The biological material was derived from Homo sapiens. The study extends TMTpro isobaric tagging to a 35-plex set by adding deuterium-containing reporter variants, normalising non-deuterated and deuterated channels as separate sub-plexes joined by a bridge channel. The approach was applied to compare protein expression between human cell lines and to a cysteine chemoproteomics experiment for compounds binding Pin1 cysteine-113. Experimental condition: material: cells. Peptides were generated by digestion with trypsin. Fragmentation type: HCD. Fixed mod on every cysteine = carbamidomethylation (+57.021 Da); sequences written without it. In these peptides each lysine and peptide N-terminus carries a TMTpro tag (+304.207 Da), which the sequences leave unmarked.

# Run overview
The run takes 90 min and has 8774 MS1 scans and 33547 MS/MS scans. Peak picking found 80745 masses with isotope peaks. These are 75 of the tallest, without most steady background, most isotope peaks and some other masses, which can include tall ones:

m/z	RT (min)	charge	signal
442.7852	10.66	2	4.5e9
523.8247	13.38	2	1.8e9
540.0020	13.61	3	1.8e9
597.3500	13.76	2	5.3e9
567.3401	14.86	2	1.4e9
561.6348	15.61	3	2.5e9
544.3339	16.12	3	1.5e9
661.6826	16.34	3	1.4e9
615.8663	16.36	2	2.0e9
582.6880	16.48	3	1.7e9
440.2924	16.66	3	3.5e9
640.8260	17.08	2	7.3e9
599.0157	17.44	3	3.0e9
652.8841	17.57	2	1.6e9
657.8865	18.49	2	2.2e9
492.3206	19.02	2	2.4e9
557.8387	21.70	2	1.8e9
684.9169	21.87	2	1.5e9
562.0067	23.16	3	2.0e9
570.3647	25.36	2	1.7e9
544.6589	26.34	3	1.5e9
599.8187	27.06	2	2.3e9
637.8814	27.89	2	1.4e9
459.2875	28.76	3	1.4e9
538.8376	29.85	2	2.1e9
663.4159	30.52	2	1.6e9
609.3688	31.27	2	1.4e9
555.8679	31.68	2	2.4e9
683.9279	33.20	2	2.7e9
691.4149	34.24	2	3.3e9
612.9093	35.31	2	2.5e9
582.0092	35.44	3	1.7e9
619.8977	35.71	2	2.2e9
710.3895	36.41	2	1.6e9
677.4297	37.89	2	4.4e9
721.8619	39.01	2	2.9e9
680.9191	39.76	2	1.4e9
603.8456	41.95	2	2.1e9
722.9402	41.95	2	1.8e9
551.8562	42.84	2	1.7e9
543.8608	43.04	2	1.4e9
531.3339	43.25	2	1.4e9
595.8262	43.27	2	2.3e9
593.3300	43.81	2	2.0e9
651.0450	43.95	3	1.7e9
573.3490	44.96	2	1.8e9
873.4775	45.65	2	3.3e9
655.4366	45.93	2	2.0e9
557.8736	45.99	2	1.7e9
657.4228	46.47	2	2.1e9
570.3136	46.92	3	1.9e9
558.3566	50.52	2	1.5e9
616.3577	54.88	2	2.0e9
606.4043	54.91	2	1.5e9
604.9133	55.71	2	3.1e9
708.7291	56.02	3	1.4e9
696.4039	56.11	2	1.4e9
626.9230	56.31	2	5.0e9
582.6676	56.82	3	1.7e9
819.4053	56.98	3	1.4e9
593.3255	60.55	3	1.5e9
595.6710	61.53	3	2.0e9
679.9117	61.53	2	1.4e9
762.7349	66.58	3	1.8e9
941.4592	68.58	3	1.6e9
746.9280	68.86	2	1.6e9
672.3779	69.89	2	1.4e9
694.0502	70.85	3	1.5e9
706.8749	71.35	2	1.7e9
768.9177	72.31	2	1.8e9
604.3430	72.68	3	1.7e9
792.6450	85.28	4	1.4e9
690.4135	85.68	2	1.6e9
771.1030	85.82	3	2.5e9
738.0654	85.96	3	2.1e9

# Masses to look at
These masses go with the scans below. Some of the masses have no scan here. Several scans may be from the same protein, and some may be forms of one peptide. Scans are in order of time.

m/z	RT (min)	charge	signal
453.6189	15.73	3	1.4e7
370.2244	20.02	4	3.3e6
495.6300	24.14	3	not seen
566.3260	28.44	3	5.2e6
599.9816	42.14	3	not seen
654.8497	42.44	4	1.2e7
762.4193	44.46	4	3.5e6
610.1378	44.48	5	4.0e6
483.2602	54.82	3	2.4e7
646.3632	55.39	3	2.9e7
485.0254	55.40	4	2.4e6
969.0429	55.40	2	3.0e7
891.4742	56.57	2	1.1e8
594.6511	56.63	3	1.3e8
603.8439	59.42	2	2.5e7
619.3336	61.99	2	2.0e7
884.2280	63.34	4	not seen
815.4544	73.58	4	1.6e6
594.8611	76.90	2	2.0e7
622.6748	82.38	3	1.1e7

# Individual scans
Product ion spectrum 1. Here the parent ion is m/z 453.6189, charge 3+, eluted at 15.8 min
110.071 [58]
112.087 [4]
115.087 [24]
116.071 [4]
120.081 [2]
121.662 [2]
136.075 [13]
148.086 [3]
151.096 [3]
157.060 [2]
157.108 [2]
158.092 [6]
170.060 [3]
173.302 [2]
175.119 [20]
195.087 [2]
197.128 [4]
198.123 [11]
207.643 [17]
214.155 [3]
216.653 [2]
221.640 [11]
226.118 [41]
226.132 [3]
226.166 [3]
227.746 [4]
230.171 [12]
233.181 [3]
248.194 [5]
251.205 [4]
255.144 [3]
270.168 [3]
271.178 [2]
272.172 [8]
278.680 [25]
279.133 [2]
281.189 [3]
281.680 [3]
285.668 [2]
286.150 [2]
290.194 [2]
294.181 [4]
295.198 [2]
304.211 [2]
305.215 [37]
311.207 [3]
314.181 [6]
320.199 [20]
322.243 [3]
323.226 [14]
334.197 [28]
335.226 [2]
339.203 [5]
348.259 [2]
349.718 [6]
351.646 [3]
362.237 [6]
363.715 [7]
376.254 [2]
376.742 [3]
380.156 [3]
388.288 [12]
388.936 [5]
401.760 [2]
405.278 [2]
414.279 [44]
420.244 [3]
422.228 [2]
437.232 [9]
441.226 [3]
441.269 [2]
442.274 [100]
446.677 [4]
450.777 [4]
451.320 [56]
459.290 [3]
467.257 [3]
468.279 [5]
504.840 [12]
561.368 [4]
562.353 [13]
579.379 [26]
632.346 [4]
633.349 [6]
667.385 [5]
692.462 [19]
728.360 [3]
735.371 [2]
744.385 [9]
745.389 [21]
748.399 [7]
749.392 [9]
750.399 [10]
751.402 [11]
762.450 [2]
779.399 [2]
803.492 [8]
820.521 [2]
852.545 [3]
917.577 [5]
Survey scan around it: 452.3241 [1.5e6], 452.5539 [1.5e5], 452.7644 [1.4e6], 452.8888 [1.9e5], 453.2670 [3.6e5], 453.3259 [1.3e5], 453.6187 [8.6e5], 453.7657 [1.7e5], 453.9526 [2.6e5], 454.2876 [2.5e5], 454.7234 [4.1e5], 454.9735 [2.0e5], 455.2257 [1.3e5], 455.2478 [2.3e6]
Hits:
1. HGIPAQK (confidence 0.45)
2. something else (confidence 0.55)
Source protein: Glutamine-rich protein 2 (QRICH2, Q9H0J4), if the peptide is right
Peak labels: 451.320 [y1]; 226.166 [y1++]; 579.379 [y2]; 290.194 [y2++]; 917.577 [y6]; 459.290 [y6++]; 442.274 [b1]; 221.640 [b1++]; 561.368 [y2-H2O]; 562.353 [y2-NH3]; 281.680 [y2-NH3++]; 450.777 [y6-NH3++]; 414.279 [a1]; 339.203 [internal GIPA]; 110.071 [immonium H]; 305.215 [cleaved tag]

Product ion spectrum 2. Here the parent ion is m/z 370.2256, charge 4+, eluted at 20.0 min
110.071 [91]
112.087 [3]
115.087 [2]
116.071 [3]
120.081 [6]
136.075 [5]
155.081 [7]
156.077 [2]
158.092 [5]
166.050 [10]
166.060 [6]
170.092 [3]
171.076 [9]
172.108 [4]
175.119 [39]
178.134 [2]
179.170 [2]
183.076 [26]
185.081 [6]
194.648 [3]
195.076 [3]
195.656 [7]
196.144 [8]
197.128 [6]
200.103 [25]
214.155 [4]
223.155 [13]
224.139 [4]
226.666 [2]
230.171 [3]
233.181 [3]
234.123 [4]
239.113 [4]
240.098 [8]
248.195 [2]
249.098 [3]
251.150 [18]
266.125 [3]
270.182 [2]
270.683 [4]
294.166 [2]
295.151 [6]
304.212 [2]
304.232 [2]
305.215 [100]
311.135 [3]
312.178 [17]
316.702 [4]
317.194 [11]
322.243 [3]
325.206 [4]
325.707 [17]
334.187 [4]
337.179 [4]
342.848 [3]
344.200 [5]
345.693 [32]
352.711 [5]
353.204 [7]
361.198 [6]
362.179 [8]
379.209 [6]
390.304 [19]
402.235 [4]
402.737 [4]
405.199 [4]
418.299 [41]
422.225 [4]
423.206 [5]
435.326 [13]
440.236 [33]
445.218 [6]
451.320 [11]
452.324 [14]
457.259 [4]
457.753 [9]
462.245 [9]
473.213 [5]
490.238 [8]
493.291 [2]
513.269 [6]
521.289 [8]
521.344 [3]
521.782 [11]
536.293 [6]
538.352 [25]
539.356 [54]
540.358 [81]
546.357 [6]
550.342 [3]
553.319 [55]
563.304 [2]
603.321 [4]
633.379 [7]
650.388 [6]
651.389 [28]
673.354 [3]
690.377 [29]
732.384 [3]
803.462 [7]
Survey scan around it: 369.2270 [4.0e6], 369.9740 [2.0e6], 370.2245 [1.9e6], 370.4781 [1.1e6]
Hits:
1. LQQLHLQHR with an M+1 precursor (confidence 0.99)
Source protein: BMP-2-inducible protein kinase (BMP2K, Q9NSY1)
Peak labels: 175.119 [y1]; 312.178 [y2]; 440.236 [y3]; 553.319 [y4]; 690.377 [y5]; 345.693 [y5++]; 803.462 [y6]; 402.235 [y6++]; 418.299 [b1]; 546.357 [b2]; 158.092 [y1-NH3]; 294.166 [y2-H2O]; 295.151 [y2-NH3]; 422.225 [y3-H2O]; 423.206 [y3-NH3]; 536.293 [y4-NH3]; 673.354 [y5-NH3]; 337.179 [y5-NH3++]; 457.753 [y7-NH3++]; 521.782 [y8-NH3++]; 390.304 [a1]; 379.209 [internal QLH]; 110.071 [immonium H]; 112.087 [immonium R-NH3]; 305.215 [cleaved tag]; 402.737 [y6++ iso1]

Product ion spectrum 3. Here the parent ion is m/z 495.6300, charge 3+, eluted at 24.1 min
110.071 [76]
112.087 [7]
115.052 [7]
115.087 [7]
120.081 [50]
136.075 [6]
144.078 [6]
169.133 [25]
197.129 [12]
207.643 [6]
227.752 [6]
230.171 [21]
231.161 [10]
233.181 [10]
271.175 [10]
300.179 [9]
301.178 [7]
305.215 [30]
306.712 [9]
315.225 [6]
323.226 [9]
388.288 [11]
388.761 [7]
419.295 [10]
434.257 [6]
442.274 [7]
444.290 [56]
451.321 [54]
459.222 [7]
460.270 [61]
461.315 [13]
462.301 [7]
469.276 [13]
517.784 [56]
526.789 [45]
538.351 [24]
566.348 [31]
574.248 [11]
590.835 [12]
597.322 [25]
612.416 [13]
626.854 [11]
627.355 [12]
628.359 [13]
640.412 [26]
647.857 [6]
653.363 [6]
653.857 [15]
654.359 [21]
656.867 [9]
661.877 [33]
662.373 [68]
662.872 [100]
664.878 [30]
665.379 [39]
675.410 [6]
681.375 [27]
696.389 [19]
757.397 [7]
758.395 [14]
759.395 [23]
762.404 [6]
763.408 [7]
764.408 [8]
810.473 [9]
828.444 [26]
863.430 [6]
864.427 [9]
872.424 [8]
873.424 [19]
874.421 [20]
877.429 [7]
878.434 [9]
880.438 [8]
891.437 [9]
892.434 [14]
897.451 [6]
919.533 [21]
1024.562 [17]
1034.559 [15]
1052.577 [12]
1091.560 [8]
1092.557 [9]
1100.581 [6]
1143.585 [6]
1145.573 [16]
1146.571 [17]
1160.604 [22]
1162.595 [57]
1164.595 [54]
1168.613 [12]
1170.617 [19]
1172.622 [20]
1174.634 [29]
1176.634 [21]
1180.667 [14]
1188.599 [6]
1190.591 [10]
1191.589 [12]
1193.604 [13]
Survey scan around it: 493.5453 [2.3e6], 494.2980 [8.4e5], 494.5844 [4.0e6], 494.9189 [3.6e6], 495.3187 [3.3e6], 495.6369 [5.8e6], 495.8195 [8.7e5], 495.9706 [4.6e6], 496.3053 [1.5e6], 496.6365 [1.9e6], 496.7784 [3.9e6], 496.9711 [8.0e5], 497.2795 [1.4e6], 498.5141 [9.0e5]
Hits:
1. RPVFDDK (confidence 0.98)
Source protein: Serine/threonine-protein kinase 32C (STK32C, Q86UX6)
Peak labels: 451.321 [y1]; 566.348 [y2]; 681.375 [y3]; 828.444 [y4]; 1024.562 [y6]; 461.315 [b1]; 231.161 [b1++]; 919.533 [b5]; 460.270 [b5++]; 1034.559 [b6]; 517.784 [b6++]; 271.175 [b2-NH3++]; 640.412 [b3-NH3]; 459.222 [internal PVFD]; 574.248 [internal PVFDD]; 112.087 [immonium R-NH3]; 120.081 [immonium F]; 305.215 [cleaved tag]

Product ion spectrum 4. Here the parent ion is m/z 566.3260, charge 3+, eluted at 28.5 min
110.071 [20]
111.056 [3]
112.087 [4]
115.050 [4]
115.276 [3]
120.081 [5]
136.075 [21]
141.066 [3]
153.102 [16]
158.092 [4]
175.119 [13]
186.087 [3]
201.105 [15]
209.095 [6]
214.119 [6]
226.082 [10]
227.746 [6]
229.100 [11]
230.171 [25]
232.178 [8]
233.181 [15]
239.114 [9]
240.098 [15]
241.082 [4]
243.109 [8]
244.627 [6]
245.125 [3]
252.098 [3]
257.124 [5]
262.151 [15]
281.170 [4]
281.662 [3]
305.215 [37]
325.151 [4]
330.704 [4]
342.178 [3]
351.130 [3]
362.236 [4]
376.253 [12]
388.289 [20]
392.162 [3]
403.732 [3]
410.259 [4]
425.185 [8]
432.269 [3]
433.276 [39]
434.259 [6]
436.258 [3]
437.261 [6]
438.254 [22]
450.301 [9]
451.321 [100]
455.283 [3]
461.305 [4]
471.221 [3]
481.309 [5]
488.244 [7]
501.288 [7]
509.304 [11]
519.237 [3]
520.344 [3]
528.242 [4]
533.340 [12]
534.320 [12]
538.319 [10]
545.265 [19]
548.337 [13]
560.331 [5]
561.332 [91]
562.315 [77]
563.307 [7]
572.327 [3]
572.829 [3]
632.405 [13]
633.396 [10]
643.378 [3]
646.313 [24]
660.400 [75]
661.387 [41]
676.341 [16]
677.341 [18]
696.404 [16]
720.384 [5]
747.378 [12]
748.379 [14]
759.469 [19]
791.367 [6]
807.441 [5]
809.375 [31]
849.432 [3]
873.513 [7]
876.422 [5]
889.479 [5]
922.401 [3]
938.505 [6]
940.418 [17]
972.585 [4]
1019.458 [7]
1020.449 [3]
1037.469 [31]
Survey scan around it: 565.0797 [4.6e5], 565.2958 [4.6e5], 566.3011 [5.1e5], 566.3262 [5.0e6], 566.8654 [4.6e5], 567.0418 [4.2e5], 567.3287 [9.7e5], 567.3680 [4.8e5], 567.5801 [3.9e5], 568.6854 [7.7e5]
Hits:
1. AGQVVNQMNK (confidence 0.99)
Source protein: BMP-2-inducible protein kinase (BMP2K, Q9NSY1)
Peak labels: 451.321 [y1]; 696.404 [y3]; 938.505 [y5]; 376.253 [b1]; 433.276 [b2]; 561.332 [b3]; 660.400 [b4]; 759.469 [b5]; 873.513 [b6]; 548.337 [y2-NH3]; 807.441 [y4-NH3]; 643.378 [b4-NH3]; 533.340 [a3]; 632.405 [a4]; 342.178 [internal VNQ]; 305.215 [cleaved tag]

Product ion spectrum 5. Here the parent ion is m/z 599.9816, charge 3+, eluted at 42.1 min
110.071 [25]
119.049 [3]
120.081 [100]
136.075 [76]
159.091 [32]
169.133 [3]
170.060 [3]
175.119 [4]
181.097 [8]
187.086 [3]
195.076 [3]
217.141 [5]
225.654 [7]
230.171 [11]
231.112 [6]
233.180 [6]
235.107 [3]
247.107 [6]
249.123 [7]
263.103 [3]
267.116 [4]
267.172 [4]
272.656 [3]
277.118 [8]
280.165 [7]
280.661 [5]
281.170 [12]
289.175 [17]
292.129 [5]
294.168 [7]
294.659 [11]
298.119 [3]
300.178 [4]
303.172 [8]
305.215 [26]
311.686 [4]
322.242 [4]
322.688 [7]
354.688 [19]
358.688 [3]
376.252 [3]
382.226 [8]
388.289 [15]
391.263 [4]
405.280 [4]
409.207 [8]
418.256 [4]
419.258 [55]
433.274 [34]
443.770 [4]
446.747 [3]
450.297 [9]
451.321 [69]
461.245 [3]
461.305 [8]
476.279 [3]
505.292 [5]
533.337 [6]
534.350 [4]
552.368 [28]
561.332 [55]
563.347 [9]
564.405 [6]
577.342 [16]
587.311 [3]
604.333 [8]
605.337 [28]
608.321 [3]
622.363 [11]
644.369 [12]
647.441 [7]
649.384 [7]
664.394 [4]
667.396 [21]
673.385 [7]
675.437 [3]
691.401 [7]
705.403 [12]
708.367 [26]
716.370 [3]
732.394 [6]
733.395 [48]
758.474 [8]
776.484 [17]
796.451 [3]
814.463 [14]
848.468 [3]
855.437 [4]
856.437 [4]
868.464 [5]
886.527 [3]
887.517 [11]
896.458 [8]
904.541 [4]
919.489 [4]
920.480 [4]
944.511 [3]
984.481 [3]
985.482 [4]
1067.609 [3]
Hits:
1. QQM[Oxidation]FEFDTK (confidence 0.99)
Source protein: Ubiquitin carboxyl-terminal hydrolase isozyme L5 (UCHL5, Q9Y5K5)
Peak labels: 451.321 [y1]; 552.368 [y2]; 667.396 [y3]; 814.463 [y4]; 433.274 [b1]; 561.332 [b2]; 708.367 [b3]; 855.437 [b4]; 984.481 [b5]; 649.384 [y3-H2O]; 796.451 [y4-H2O]; 644.369 [b3-CH4SO]; 920.480 [b5-CH4SO]; 405.280 [a1]; 533.337 [a2]; 120.081 [immonium F]; 305.215 [cleaved tag]; 856.437 [b4 iso1]

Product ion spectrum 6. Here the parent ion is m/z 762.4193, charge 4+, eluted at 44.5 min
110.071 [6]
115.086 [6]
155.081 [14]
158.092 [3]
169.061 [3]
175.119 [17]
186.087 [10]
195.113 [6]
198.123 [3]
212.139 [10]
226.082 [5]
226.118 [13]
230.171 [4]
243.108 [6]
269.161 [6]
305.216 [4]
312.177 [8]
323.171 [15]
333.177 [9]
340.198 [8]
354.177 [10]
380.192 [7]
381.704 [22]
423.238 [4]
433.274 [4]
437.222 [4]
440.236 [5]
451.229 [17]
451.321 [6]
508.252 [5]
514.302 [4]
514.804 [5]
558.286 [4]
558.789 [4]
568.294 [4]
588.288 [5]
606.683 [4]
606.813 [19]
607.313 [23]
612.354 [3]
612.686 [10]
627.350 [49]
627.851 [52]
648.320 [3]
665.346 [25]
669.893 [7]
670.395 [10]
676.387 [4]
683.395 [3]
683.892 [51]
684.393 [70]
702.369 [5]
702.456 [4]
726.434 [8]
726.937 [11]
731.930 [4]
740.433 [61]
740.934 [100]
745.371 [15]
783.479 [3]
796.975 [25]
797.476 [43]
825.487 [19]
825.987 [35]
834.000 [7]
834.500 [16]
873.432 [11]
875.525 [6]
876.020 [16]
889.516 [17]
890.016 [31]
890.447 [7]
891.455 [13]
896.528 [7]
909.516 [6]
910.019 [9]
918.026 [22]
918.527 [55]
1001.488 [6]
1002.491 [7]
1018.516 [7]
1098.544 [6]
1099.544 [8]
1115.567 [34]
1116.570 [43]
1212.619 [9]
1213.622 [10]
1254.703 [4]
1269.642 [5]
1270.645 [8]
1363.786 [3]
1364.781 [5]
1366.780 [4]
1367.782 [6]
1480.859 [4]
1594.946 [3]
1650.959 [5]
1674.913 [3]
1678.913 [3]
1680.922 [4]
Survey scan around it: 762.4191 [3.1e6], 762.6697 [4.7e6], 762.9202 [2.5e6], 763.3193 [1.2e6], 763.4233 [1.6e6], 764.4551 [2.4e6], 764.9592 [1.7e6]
Hits:
1. GALRPGNGPEILLGQGPPQQPPQQHR (confidence 0.99)
Source protein: BMP-2-inducible protein kinase (BMP2K, Q9NSY1)
Peak labels: 175.119 [y1]; 312.177 [y2]; 440.236 [y3]; 568.294 [y4]; 665.346 [y5]; 333.177 [y5++]; 381.704 [y6++]; 1018.516 [y8]; 1115.567 [y9]; 558.286 [y9++]; 1212.619 [y10]; 606.813 [y10++]; 1269.642 [y11]; 433.274 [b2]; 702.456 [b4]; 514.302 [b8++]; 627.350 [b10++]; 1366.780 [b11]; 683.892 [b11++]; 740.433 [b12++]; 796.975 [b13++]; 825.487 [b14++]; 889.516 [b15++]; 918.026 [b16++]; 158.092 [y1-NH3]; 648.320 [y5-NH3]; 745.371 [y6-NH3]; 873.432 [y7-NH3]; 437.222 [y7-NH3++]; 1001.488 [y8-NH3]; 1098.544 [y9-NH3]; 909.516 [b16-NH3++]; 243.108 [internal GQG]; 323.171 [internal PPQ]; 354.177 [internal PQQ]; 380.192 [internal QGPP]; 451.229 [internal PPQQ]; 588.288 [internal PPQQH]; 110.071 [immonium H]; 305.216 [cleaved tag]; 514.804 [b8++ iso1]; 558.789 [y9++ iso1]; 607.313 [y10++ iso1]; 627.851 [b10++ iso1]; 684.393 [b11++ iso1]; 740.934 [b12++ iso1]; 797.476 [b13++ iso1]; 825.987 [b14++ iso1]; 890.016 [b15++ iso1]; 910.019 [b16-NH3++ iso1]; 1002.491 [y8-NH3 iso1]; 1099.544 [y9-NH3 iso1]; 1116.570 [y9 iso1]; 1213.622 [y10 iso1]; 1367.782 [b11 iso1]

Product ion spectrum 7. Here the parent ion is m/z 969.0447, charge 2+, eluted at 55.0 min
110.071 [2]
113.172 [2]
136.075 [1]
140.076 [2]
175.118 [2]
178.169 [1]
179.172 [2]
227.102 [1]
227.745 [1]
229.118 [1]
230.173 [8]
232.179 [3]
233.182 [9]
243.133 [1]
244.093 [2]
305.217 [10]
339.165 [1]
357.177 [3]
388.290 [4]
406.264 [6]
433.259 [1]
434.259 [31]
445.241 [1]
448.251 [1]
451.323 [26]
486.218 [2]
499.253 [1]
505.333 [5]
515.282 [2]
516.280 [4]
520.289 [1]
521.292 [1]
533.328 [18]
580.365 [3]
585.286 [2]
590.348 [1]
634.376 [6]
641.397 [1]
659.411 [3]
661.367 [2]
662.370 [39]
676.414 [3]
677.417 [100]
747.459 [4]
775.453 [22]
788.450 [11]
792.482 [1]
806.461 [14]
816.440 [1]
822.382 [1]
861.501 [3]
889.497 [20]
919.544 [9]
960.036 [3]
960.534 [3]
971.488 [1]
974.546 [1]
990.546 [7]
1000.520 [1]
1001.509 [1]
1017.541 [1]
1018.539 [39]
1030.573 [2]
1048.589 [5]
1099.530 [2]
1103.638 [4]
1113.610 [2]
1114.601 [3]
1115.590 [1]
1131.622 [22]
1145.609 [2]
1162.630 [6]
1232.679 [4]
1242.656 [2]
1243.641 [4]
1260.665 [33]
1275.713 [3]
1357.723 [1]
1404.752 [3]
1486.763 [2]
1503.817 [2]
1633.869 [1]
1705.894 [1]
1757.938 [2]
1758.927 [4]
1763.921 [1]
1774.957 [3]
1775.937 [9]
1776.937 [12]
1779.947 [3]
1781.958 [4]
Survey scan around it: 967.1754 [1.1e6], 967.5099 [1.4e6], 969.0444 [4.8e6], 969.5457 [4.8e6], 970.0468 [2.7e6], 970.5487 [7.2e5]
Hits:
1. EVELNELEPEK (confidence 0.99)
Source protein: Amino acid transporter heavy chain SLC3A2 (SLC3A2, P08195)
Peak labels: 451.323 [y1]; 580.365 [y2]; 677.417 [y3]; 806.461 [y4]; 919.544 [y5]; 1048.589 [y6]; 1162.630 [y7]; 1275.713 [y8]; 1404.752 [y9]; 1503.817 [y10]; 434.259 [b1]; 533.328 [b2]; 662.370 [b3]; 775.453 [b4]; 889.497 [b5]; 1018.539 [b6]; 1131.622 [b7]; 1260.665 [b8]; 1357.723 [b9]; 1486.763 [b10]; 659.411 [y3-H2O]; 788.450 [y4-H2O]; 1030.573 [y6-H2O]; 516.280 [y6-NH3++]; 1145.609 [y7-NH3]; 1000.520 [b6-H2O]; 1001.509 [b6-NH3]; 1113.610 [b7-H2O]; 1114.601 [b7-NH3]; 1242.656 [b8-H2O]; 1243.641 [b8-NH3]; 406.264 [a1]; 505.333 [a2]; 634.376 [a3]; 747.459 [a4]; 861.501 [a5]; 990.546 [a6]; 1232.679 [a8]; 960.036 [parent-H2O++]; 960.534 [parent-NH3++]; 227.102 [internal EP]; 229.118 [internal VE]; 243.133 [internal EL]; 244.093 [internal NE]; 339.165 [internal ELN-H2O]; 357.177 [internal ELN]; 486.218 [internal ELNE]; 305.217 [cleaved tag]

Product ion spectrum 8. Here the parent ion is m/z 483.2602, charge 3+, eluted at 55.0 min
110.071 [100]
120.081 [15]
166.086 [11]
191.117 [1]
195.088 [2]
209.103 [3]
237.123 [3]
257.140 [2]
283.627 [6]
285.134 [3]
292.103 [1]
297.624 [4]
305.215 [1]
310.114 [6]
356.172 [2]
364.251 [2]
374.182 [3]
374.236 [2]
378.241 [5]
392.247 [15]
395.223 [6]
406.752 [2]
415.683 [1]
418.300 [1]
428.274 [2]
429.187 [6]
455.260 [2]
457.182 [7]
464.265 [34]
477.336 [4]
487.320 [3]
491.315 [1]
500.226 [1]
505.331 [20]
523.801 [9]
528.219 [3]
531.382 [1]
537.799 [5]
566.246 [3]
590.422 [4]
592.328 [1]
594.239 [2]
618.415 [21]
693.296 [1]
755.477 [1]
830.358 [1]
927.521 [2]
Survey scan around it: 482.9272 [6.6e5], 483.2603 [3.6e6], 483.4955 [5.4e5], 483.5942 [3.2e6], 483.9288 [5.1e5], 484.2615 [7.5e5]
Hits:
1. SLLHGDFHAF (confidence 0.99)
Source protein: Amino acid transporter heavy chain SLC3A2 (SLC3A2, P08195)
Peak labels: 166.086 [y1]; 237.123 [y2]; 374.182 [y3]; 693.296 [y6]; 830.358 [y7]; 415.683 [y7++]; 392.247 [b1]; 505.331 [b2]; 618.415 [b3]; 755.477 [b4]; 378.241 [b4++]; 406.752 [b5++]; 927.521 [b6]; 464.265 [b6++]; 537.799 [b7++]; 356.172 [y3-H2O]; 487.320 [b2-H2O]; 455.260 [b6-H2O++]; 364.251 [a1]; 477.336 [a2]; 590.422 [a3]; 195.088 [internal HG]; 209.103 [internal HA]; 257.140 [internal FH-CO]; 285.134 [internal FH]; 310.114 [internal HGD]; 457.182 [internal HGDF]; 110.071 [immonium H]; 120.081 [immonium F]; 305.215 [cleaved tag]

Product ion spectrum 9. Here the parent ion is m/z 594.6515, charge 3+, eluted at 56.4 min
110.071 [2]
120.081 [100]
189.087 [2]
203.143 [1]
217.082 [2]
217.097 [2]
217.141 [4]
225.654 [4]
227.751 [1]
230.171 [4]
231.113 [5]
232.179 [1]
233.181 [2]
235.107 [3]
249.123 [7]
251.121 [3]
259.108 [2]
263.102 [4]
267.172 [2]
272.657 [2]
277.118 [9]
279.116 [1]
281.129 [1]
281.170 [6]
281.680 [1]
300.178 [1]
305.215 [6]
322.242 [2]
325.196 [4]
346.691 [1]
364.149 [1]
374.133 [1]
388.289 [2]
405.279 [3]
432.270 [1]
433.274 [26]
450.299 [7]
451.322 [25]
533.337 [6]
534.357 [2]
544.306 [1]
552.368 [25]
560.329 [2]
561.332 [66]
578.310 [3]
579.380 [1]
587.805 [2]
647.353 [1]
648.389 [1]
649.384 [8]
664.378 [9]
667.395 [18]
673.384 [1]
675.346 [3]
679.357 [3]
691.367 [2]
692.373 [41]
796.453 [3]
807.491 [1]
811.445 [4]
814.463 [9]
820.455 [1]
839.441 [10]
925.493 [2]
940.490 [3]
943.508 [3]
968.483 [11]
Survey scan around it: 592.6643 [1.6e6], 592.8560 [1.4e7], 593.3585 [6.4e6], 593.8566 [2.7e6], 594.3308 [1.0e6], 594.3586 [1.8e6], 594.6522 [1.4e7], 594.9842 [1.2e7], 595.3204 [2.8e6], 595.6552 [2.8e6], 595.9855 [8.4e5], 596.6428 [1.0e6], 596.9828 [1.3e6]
Against scan 5, this peptide measures about 15.99 Da lighter. The peaks in common include that scan's b1, b2, y1, y2, y3 and y4. Moved by the same mass: that scan's b3 to 692.373, b4 to 839.441, b5 to 968.483.
Hits:
1. QQMFEFDTK (confidence 0.99)
Source protein: Ubiquitin carboxyl-terminal hydrolase isozyme L5 (UCHL5, Q9Y5K5)
Peak labels: 451.322 [y1]; 552.368 [y2]; 667.395 [y3]; 814.463 [y4]; 943.508 [y5]; 675.346 [y8++]; 433.274 [b1]; 561.332 [b2]; 692.373 [b3]; 839.441 [b4]; 968.483 [b5]; 534.357 [y2-H2O]; 649.384 [y3-H2O]; 325.196 [y3-H2O++]; 796.453 [y4-H2O]; 925.493 [y5-H2O]; 544.306 [b2-NH3]; 405.279 [a1]; 533.337 [a2]; 664.378 [a3]; 811.445 [a4]; 940.490 [a5]; 189.087 [internal DT-CO]; 217.082 [internal DT]; 235.107 [internal FD-CO]; 249.123 [internal FE-CO]; 251.121 [internal MF-CO]; 259.108 [internal FE-H2O]; 263.102 [internal FD]; 277.118 [internal FE]; 279.116 [internal MF]; 364.149 [internal FDT]; 120.081 [immonium F]; 305.215 [cleaved tag]

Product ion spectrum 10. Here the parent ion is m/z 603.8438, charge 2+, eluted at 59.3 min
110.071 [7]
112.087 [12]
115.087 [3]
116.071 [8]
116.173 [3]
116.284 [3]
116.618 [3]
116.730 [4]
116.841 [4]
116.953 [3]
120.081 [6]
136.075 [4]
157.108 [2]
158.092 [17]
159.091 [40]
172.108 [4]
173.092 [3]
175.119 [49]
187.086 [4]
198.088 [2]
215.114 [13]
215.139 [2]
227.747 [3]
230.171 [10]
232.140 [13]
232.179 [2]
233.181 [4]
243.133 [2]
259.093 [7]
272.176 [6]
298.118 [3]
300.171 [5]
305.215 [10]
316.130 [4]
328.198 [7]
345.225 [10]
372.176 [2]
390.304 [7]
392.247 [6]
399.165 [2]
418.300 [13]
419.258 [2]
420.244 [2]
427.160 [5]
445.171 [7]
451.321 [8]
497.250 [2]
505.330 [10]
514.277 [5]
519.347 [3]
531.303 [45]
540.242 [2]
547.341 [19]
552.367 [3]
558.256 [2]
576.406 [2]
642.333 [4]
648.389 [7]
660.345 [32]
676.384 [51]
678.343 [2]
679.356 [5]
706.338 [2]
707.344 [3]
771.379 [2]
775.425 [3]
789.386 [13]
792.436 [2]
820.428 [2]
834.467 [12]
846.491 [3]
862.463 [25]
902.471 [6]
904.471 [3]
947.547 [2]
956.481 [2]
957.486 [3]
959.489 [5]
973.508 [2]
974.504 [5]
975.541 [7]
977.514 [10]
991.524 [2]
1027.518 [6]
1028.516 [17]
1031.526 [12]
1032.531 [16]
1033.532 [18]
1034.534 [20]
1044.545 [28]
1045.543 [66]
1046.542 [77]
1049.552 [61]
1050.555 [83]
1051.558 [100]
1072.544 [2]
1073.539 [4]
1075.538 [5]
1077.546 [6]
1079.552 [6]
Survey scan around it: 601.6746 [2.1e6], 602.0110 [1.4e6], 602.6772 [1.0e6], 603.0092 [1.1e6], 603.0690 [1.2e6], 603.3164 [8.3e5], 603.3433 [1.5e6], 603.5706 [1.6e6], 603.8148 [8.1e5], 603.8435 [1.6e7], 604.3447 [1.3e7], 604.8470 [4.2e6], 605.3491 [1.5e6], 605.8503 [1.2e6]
Hits:
1. LEEWLGR (confidence 0.90)
2. IEEWIGR (confidence 0.10)
The I/L forms fit the peaks equally well.
Source protein: Methionine--tRNA ligase, cytoplasmic (MARS1, P56192) (or a close relative)
Peak labels (top candidate): 175.119 [y1]; 232.140 [y2]; 345.225 [y3]; 531.303 [y4]; 660.345 [y5]; 789.386 [y6]; 418.300 [b1]; 547.341 [b2]; 676.384 [b3]; 862.463 [b4]; 975.541 [b5]; 157.108 [y1-H2O]; 158.092 [y1-NH3]; 215.114 [y2-NH3]; 328.198 [y3-NH3]; 514.277 [y4-NH3]; 642.333 [y5-H2O]; 771.379 [y6-H2O]; 390.304 [a1]; 519.347 [a2]; 648.389 [a3]; 834.467 [a4]; 947.547 [a5]; 427.160 [internal EEW-H2O]; 445.171 [internal EEW]; 558.256 [internal EEWL]; 112.087 [immonium R-NH3]; 159.091 [immonium W]; 305.215 [cleaved tag]

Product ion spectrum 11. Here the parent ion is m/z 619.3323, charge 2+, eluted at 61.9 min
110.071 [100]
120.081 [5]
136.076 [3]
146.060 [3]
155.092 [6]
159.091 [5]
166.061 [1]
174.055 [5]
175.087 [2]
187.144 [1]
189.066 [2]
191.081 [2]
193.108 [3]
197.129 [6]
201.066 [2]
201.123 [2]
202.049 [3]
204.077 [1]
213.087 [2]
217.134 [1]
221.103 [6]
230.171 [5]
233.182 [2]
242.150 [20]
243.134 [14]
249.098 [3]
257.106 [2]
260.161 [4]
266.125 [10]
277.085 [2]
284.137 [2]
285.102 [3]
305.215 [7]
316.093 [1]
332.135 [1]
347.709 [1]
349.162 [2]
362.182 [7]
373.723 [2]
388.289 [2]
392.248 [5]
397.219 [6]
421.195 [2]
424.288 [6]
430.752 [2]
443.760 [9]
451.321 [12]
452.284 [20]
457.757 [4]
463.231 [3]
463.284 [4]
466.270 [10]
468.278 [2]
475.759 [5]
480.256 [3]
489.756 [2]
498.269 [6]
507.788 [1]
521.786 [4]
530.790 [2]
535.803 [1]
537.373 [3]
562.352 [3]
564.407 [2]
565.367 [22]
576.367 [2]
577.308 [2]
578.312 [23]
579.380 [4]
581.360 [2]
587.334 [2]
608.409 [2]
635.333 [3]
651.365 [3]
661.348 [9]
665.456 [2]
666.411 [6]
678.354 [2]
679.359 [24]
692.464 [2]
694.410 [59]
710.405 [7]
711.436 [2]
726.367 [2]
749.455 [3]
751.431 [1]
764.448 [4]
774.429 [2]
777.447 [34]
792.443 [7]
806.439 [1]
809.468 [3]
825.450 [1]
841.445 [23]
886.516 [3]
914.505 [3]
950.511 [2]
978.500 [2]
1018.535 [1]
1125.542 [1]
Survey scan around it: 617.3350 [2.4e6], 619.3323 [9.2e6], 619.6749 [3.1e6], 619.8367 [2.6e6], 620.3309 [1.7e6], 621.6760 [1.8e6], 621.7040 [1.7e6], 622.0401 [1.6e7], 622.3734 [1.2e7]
Hits:
1. FLEM[Oxidation]HQL (confidence 0.95)
Source protein: Phosphoserine aminotransferase (PSAT1, Q9Y617)
Peak labels: 260.161 [y2]; 397.219 [y3]; 452.284 [b1]; 565.367 [b2]; 694.410 [b3]; 841.445 [b4]; 978.500 [b5]; 489.756 [b5++]; 242.150 [y2-H2O]; 243.134 [y2-NH3]; 480.256 [y4-CH4SO]; 777.447 [b4-CH4SO]; 914.505 [b5-CH4SO]; 424.288 [a1]; 537.373 [a2]; 666.411 [a3]; 950.511 [a5]; 587.334 [parent-CH4SO++]; 257.106 [internal M[Oxidation]H-CO]; 266.125 [internal HQ]; 277.085 [internal EM[Oxidation]]; 285.102 [internal M[Oxidation]H]; 110.071 [immonium H]; 120.081 [immonium F]; 305.215 [cleaved tag]

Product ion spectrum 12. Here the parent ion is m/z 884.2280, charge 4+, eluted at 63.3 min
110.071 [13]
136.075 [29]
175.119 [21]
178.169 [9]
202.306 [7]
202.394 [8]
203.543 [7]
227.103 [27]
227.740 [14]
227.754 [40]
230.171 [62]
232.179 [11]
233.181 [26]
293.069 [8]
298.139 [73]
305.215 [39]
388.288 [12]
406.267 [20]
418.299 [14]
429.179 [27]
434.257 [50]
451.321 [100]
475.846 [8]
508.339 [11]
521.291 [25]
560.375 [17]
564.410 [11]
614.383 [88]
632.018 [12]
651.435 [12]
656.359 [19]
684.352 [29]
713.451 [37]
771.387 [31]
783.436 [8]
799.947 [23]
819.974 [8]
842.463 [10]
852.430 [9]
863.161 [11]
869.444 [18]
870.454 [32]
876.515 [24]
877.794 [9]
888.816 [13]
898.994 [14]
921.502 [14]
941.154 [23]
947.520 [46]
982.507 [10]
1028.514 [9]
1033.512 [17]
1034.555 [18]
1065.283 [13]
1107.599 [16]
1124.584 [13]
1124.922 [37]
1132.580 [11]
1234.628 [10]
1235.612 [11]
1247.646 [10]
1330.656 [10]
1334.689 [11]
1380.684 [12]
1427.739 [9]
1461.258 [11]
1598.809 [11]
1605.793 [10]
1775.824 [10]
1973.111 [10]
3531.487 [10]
Hits: not identified

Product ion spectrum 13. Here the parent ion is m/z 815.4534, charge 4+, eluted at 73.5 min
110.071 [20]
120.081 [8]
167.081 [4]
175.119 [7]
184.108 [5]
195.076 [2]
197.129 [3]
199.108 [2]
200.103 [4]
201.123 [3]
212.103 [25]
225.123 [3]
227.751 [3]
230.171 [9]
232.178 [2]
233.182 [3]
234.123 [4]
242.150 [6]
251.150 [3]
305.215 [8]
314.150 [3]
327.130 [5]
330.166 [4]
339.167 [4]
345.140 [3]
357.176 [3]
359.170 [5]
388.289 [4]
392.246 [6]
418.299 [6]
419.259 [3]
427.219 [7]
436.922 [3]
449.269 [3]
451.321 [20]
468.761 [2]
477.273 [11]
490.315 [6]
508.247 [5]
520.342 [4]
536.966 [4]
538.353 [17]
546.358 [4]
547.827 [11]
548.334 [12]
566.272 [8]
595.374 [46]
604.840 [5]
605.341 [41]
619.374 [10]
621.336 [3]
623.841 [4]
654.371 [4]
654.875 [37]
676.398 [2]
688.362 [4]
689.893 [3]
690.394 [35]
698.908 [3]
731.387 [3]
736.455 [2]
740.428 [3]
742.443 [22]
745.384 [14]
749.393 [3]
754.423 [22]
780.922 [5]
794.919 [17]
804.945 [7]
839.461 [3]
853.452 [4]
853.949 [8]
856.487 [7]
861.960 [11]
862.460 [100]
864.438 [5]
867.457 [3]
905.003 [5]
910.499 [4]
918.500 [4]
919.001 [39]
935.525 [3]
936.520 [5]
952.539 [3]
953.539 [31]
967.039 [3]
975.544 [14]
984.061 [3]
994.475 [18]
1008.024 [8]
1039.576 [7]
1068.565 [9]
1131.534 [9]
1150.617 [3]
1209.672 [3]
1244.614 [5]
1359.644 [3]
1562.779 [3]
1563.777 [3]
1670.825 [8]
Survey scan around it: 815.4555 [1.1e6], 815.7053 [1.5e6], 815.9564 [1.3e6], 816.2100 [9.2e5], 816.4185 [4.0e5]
Hits:
1. NQKDDVAQTDLLQIDPNFGSK (confidence 0.99)
Source protein: Amino acid transporter heavy chain SLC3A2 (SLC3A2, P08195)
Peak labels: 451.321 [y1]; 538.353 [y2]; 595.374 [y3]; 742.443 [y4]; 856.487 [y5]; 953.539 [y6]; 477.273 [y6++]; 1068.565 [y7]; 419.259 [b1]; 490.315 [b3++]; 547.827 [b4++]; 1209.672 [b5]; 605.341 [b5++]; 654.875 [b6++]; 690.394 [b7++]; 754.423 [b8++]; 804.945 [b9++]; 862.460 [b10++]; 919.001 [b11++]; 975.544 [b12++]; 1039.576 [b13++]; 520.342 [y2-H2O]; 839.461 [y5-NH3]; 935.525 [y6-H2O]; 936.520 [y6-NH3]; 468.761 [y6-NH3++]; 853.452 [b10-H2O++]; 853.949 [b10-NH3++]; 967.039 [b12-NH3++]; 184.108 [internal PN-CO]; 200.103 [internal AQ]; 212.103 [internal PN]; 242.150 [internal LQ]; 327.130 [internal DPN]; 330.166 [internal TDL]; 345.140 [internal QTD]; 357.176 [internal QID]; 359.170 [internal PNF]; 548.334 [internal KD]; 676.398 [internal QKD]; 120.081 [immonium F]; 305.215 [cleaved tag]

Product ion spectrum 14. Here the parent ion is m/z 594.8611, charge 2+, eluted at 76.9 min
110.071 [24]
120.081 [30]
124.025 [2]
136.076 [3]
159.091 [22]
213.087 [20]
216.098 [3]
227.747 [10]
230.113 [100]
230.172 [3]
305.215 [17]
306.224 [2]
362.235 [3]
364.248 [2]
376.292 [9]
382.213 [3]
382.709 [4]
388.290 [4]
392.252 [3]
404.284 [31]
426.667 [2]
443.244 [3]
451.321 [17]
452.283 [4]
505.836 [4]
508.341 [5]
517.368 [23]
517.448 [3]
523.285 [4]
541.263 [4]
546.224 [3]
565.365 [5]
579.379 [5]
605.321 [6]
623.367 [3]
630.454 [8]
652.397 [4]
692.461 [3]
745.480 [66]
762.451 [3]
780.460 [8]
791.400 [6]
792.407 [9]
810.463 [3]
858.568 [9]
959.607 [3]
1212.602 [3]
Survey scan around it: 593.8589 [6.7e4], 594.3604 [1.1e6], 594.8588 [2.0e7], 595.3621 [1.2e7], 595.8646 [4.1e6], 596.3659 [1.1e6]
Hits:
1. VILDLTPN (confidence 0.99)
Source protein: Amino acid transporter heavy chain SLC3A2 (SLC3A2, P08195)
Peak labels: 230.113 [y2]; 404.284 [b1]; 517.368 [b2]; 630.454 [b3]; 745.480 [b4]; 858.568 [b5]; 959.607 [b6]; 213.087 [y2-NH3]; 541.263 [y5-H2O]; 376.292 [a1]; 305.215 [cleaved tag]

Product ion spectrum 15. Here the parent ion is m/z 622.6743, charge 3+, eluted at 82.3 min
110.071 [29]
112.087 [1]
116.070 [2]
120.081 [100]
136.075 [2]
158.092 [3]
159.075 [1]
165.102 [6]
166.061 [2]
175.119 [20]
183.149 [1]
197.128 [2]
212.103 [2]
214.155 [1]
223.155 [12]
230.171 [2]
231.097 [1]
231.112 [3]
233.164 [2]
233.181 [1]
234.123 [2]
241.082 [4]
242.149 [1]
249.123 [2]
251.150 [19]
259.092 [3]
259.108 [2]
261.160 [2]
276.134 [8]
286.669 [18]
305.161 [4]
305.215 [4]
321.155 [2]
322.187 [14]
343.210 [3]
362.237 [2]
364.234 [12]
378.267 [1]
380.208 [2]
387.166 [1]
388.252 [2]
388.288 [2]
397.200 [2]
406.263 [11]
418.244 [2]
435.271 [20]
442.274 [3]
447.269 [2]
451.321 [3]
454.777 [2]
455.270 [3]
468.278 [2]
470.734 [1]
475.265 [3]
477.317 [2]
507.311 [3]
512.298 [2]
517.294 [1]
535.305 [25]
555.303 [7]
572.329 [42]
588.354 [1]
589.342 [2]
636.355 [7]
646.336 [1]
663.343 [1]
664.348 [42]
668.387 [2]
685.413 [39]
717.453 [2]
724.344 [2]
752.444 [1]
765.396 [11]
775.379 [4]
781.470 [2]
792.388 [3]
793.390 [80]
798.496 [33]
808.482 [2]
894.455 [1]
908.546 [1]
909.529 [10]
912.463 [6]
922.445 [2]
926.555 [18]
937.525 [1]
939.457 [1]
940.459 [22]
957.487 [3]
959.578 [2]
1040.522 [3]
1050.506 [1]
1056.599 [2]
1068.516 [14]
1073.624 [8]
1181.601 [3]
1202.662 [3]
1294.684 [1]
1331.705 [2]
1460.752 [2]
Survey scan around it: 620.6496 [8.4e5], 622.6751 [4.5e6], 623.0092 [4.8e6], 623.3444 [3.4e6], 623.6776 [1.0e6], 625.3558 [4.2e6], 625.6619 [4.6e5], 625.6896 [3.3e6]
Hits:
1. TEEEFQLLHIFR (confidence 0.99)
Source protein: NLR family member X1 (NLRX1, Q86UT6)
Peak labels: 175.119 [y1]; 322.187 [y2]; 435.271 [y3]; 572.329 [y4]; 286.669 [y4++]; 685.413 [y5]; 343.210 [y5++]; 798.496 [y6]; 926.555 [y7]; 1073.624 [y8]; 1202.662 [y9]; 1331.705 [y10]; 1460.752 [y11]; 406.263 [b1]; 535.305 [b2]; 664.348 [b3]; 793.390 [b4]; 940.459 [b5]; 1068.516 [b6]; 1181.601 [b7]; 1294.684 [b8]; 158.092 [y1-NH3]; 305.161 [y2-NH3]; 418.244 [y3-NH3]; 555.303 [y4-NH3]; 668.387 [y5-NH3]; 781.470 [y6-NH3]; 909.529 [y7-NH3]; 455.270 [y7-NH3++]; 1056.599 [y8-NH3]; 517.294 [b2-H2O]; 646.336 [b3-H2O]; 775.379 [b4-H2O]; 922.445 [b5-H2O]; 1050.506 [b6-H2O]; 378.267 [a1]; 507.311 [a2]; 636.355 [a3]; 765.396 [a4]; 912.463 [a5]; 1040.522 [a6]; 214.155 [internal QL-CO]; 223.155 [internal LH-CO]; 231.097 [internal EE-CO]; 233.164 [internal IF-CO]; 241.082 [internal EE-H2O]; 242.149 [internal QL]; 251.150 [internal LH]; 259.092 [internal EE]; 261.160 [internal IF]; 276.134 [internal FQ]; 364.234 [internal LLH]; 477.317 [internal LLHI]; 110.071 [immonium H]; 112.087 [immonium R-NH3]; 120.081 [immonium F]; 305.215 [cleaved tag]

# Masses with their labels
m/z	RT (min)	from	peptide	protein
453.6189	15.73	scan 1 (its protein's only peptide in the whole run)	HGIPAQK (only a guess)	QRICH2, if the peptide is right (rests on one peptide)
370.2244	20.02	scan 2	LQQLHLQHR with an M+1 precursor	BMP2K
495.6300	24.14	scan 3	RPVFDDK	STK32C
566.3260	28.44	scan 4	AGQVVNQMNK	BMP2K
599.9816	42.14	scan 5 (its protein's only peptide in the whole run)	QQM[Oxidation]FEFDTK	UCHL5 (rests on one peptide)
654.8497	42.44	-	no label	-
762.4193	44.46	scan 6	GALRPGNGPEILLGQGPPQQPPQQHR	BMP2K
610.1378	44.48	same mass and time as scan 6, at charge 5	GALRPGNGPEILLGQGPPQQPPQQHR	BMP2K
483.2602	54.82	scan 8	SLLHGDFHAF	SLC3A2
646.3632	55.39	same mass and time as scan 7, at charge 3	EVELNELEPEK	SLC3A2
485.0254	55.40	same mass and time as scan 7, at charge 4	EVELNELEPEK	SLC3A2
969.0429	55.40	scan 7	EVELNELEPEK	SLC3A2
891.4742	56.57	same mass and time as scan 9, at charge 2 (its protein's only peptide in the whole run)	QQMFEFDTK	UCHL5 (rests on one peptide)
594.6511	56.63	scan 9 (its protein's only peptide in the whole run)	QQMFEFDTK	UCHL5 (rests on one peptide)
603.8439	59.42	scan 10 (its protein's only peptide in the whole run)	LEEWLGR	MARS1 (or a close relative) (rests on one peptide)
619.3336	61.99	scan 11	FLEM[Oxidation]HQL	PSAT1
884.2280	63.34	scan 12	no label	-
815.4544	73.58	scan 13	NQKDDVAQTDLLQIDPNFGSK	SLC3A2
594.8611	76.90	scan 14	VILDLTPN	SLC3A2
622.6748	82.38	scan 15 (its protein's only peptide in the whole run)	TEEEFQLLHIFR	NLRX1 (rests on one peptide)

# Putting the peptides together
- Scans 2, 4 and 6: 3 peptides of BMP-2-inducible protein kinase (BMP2K, Q9NSY1). These scans cover residues 135-144, 411-436 and 448-456 of its 1161 residues.
- Scans 7, 8, 13 and 14: 4 peptides of Amino acid transporter heavy chain SLC3A2 (SLC3A2, P08195). These scans cover residues 112-122, 267-287, 304-311 and 535-544 of its 630 residues.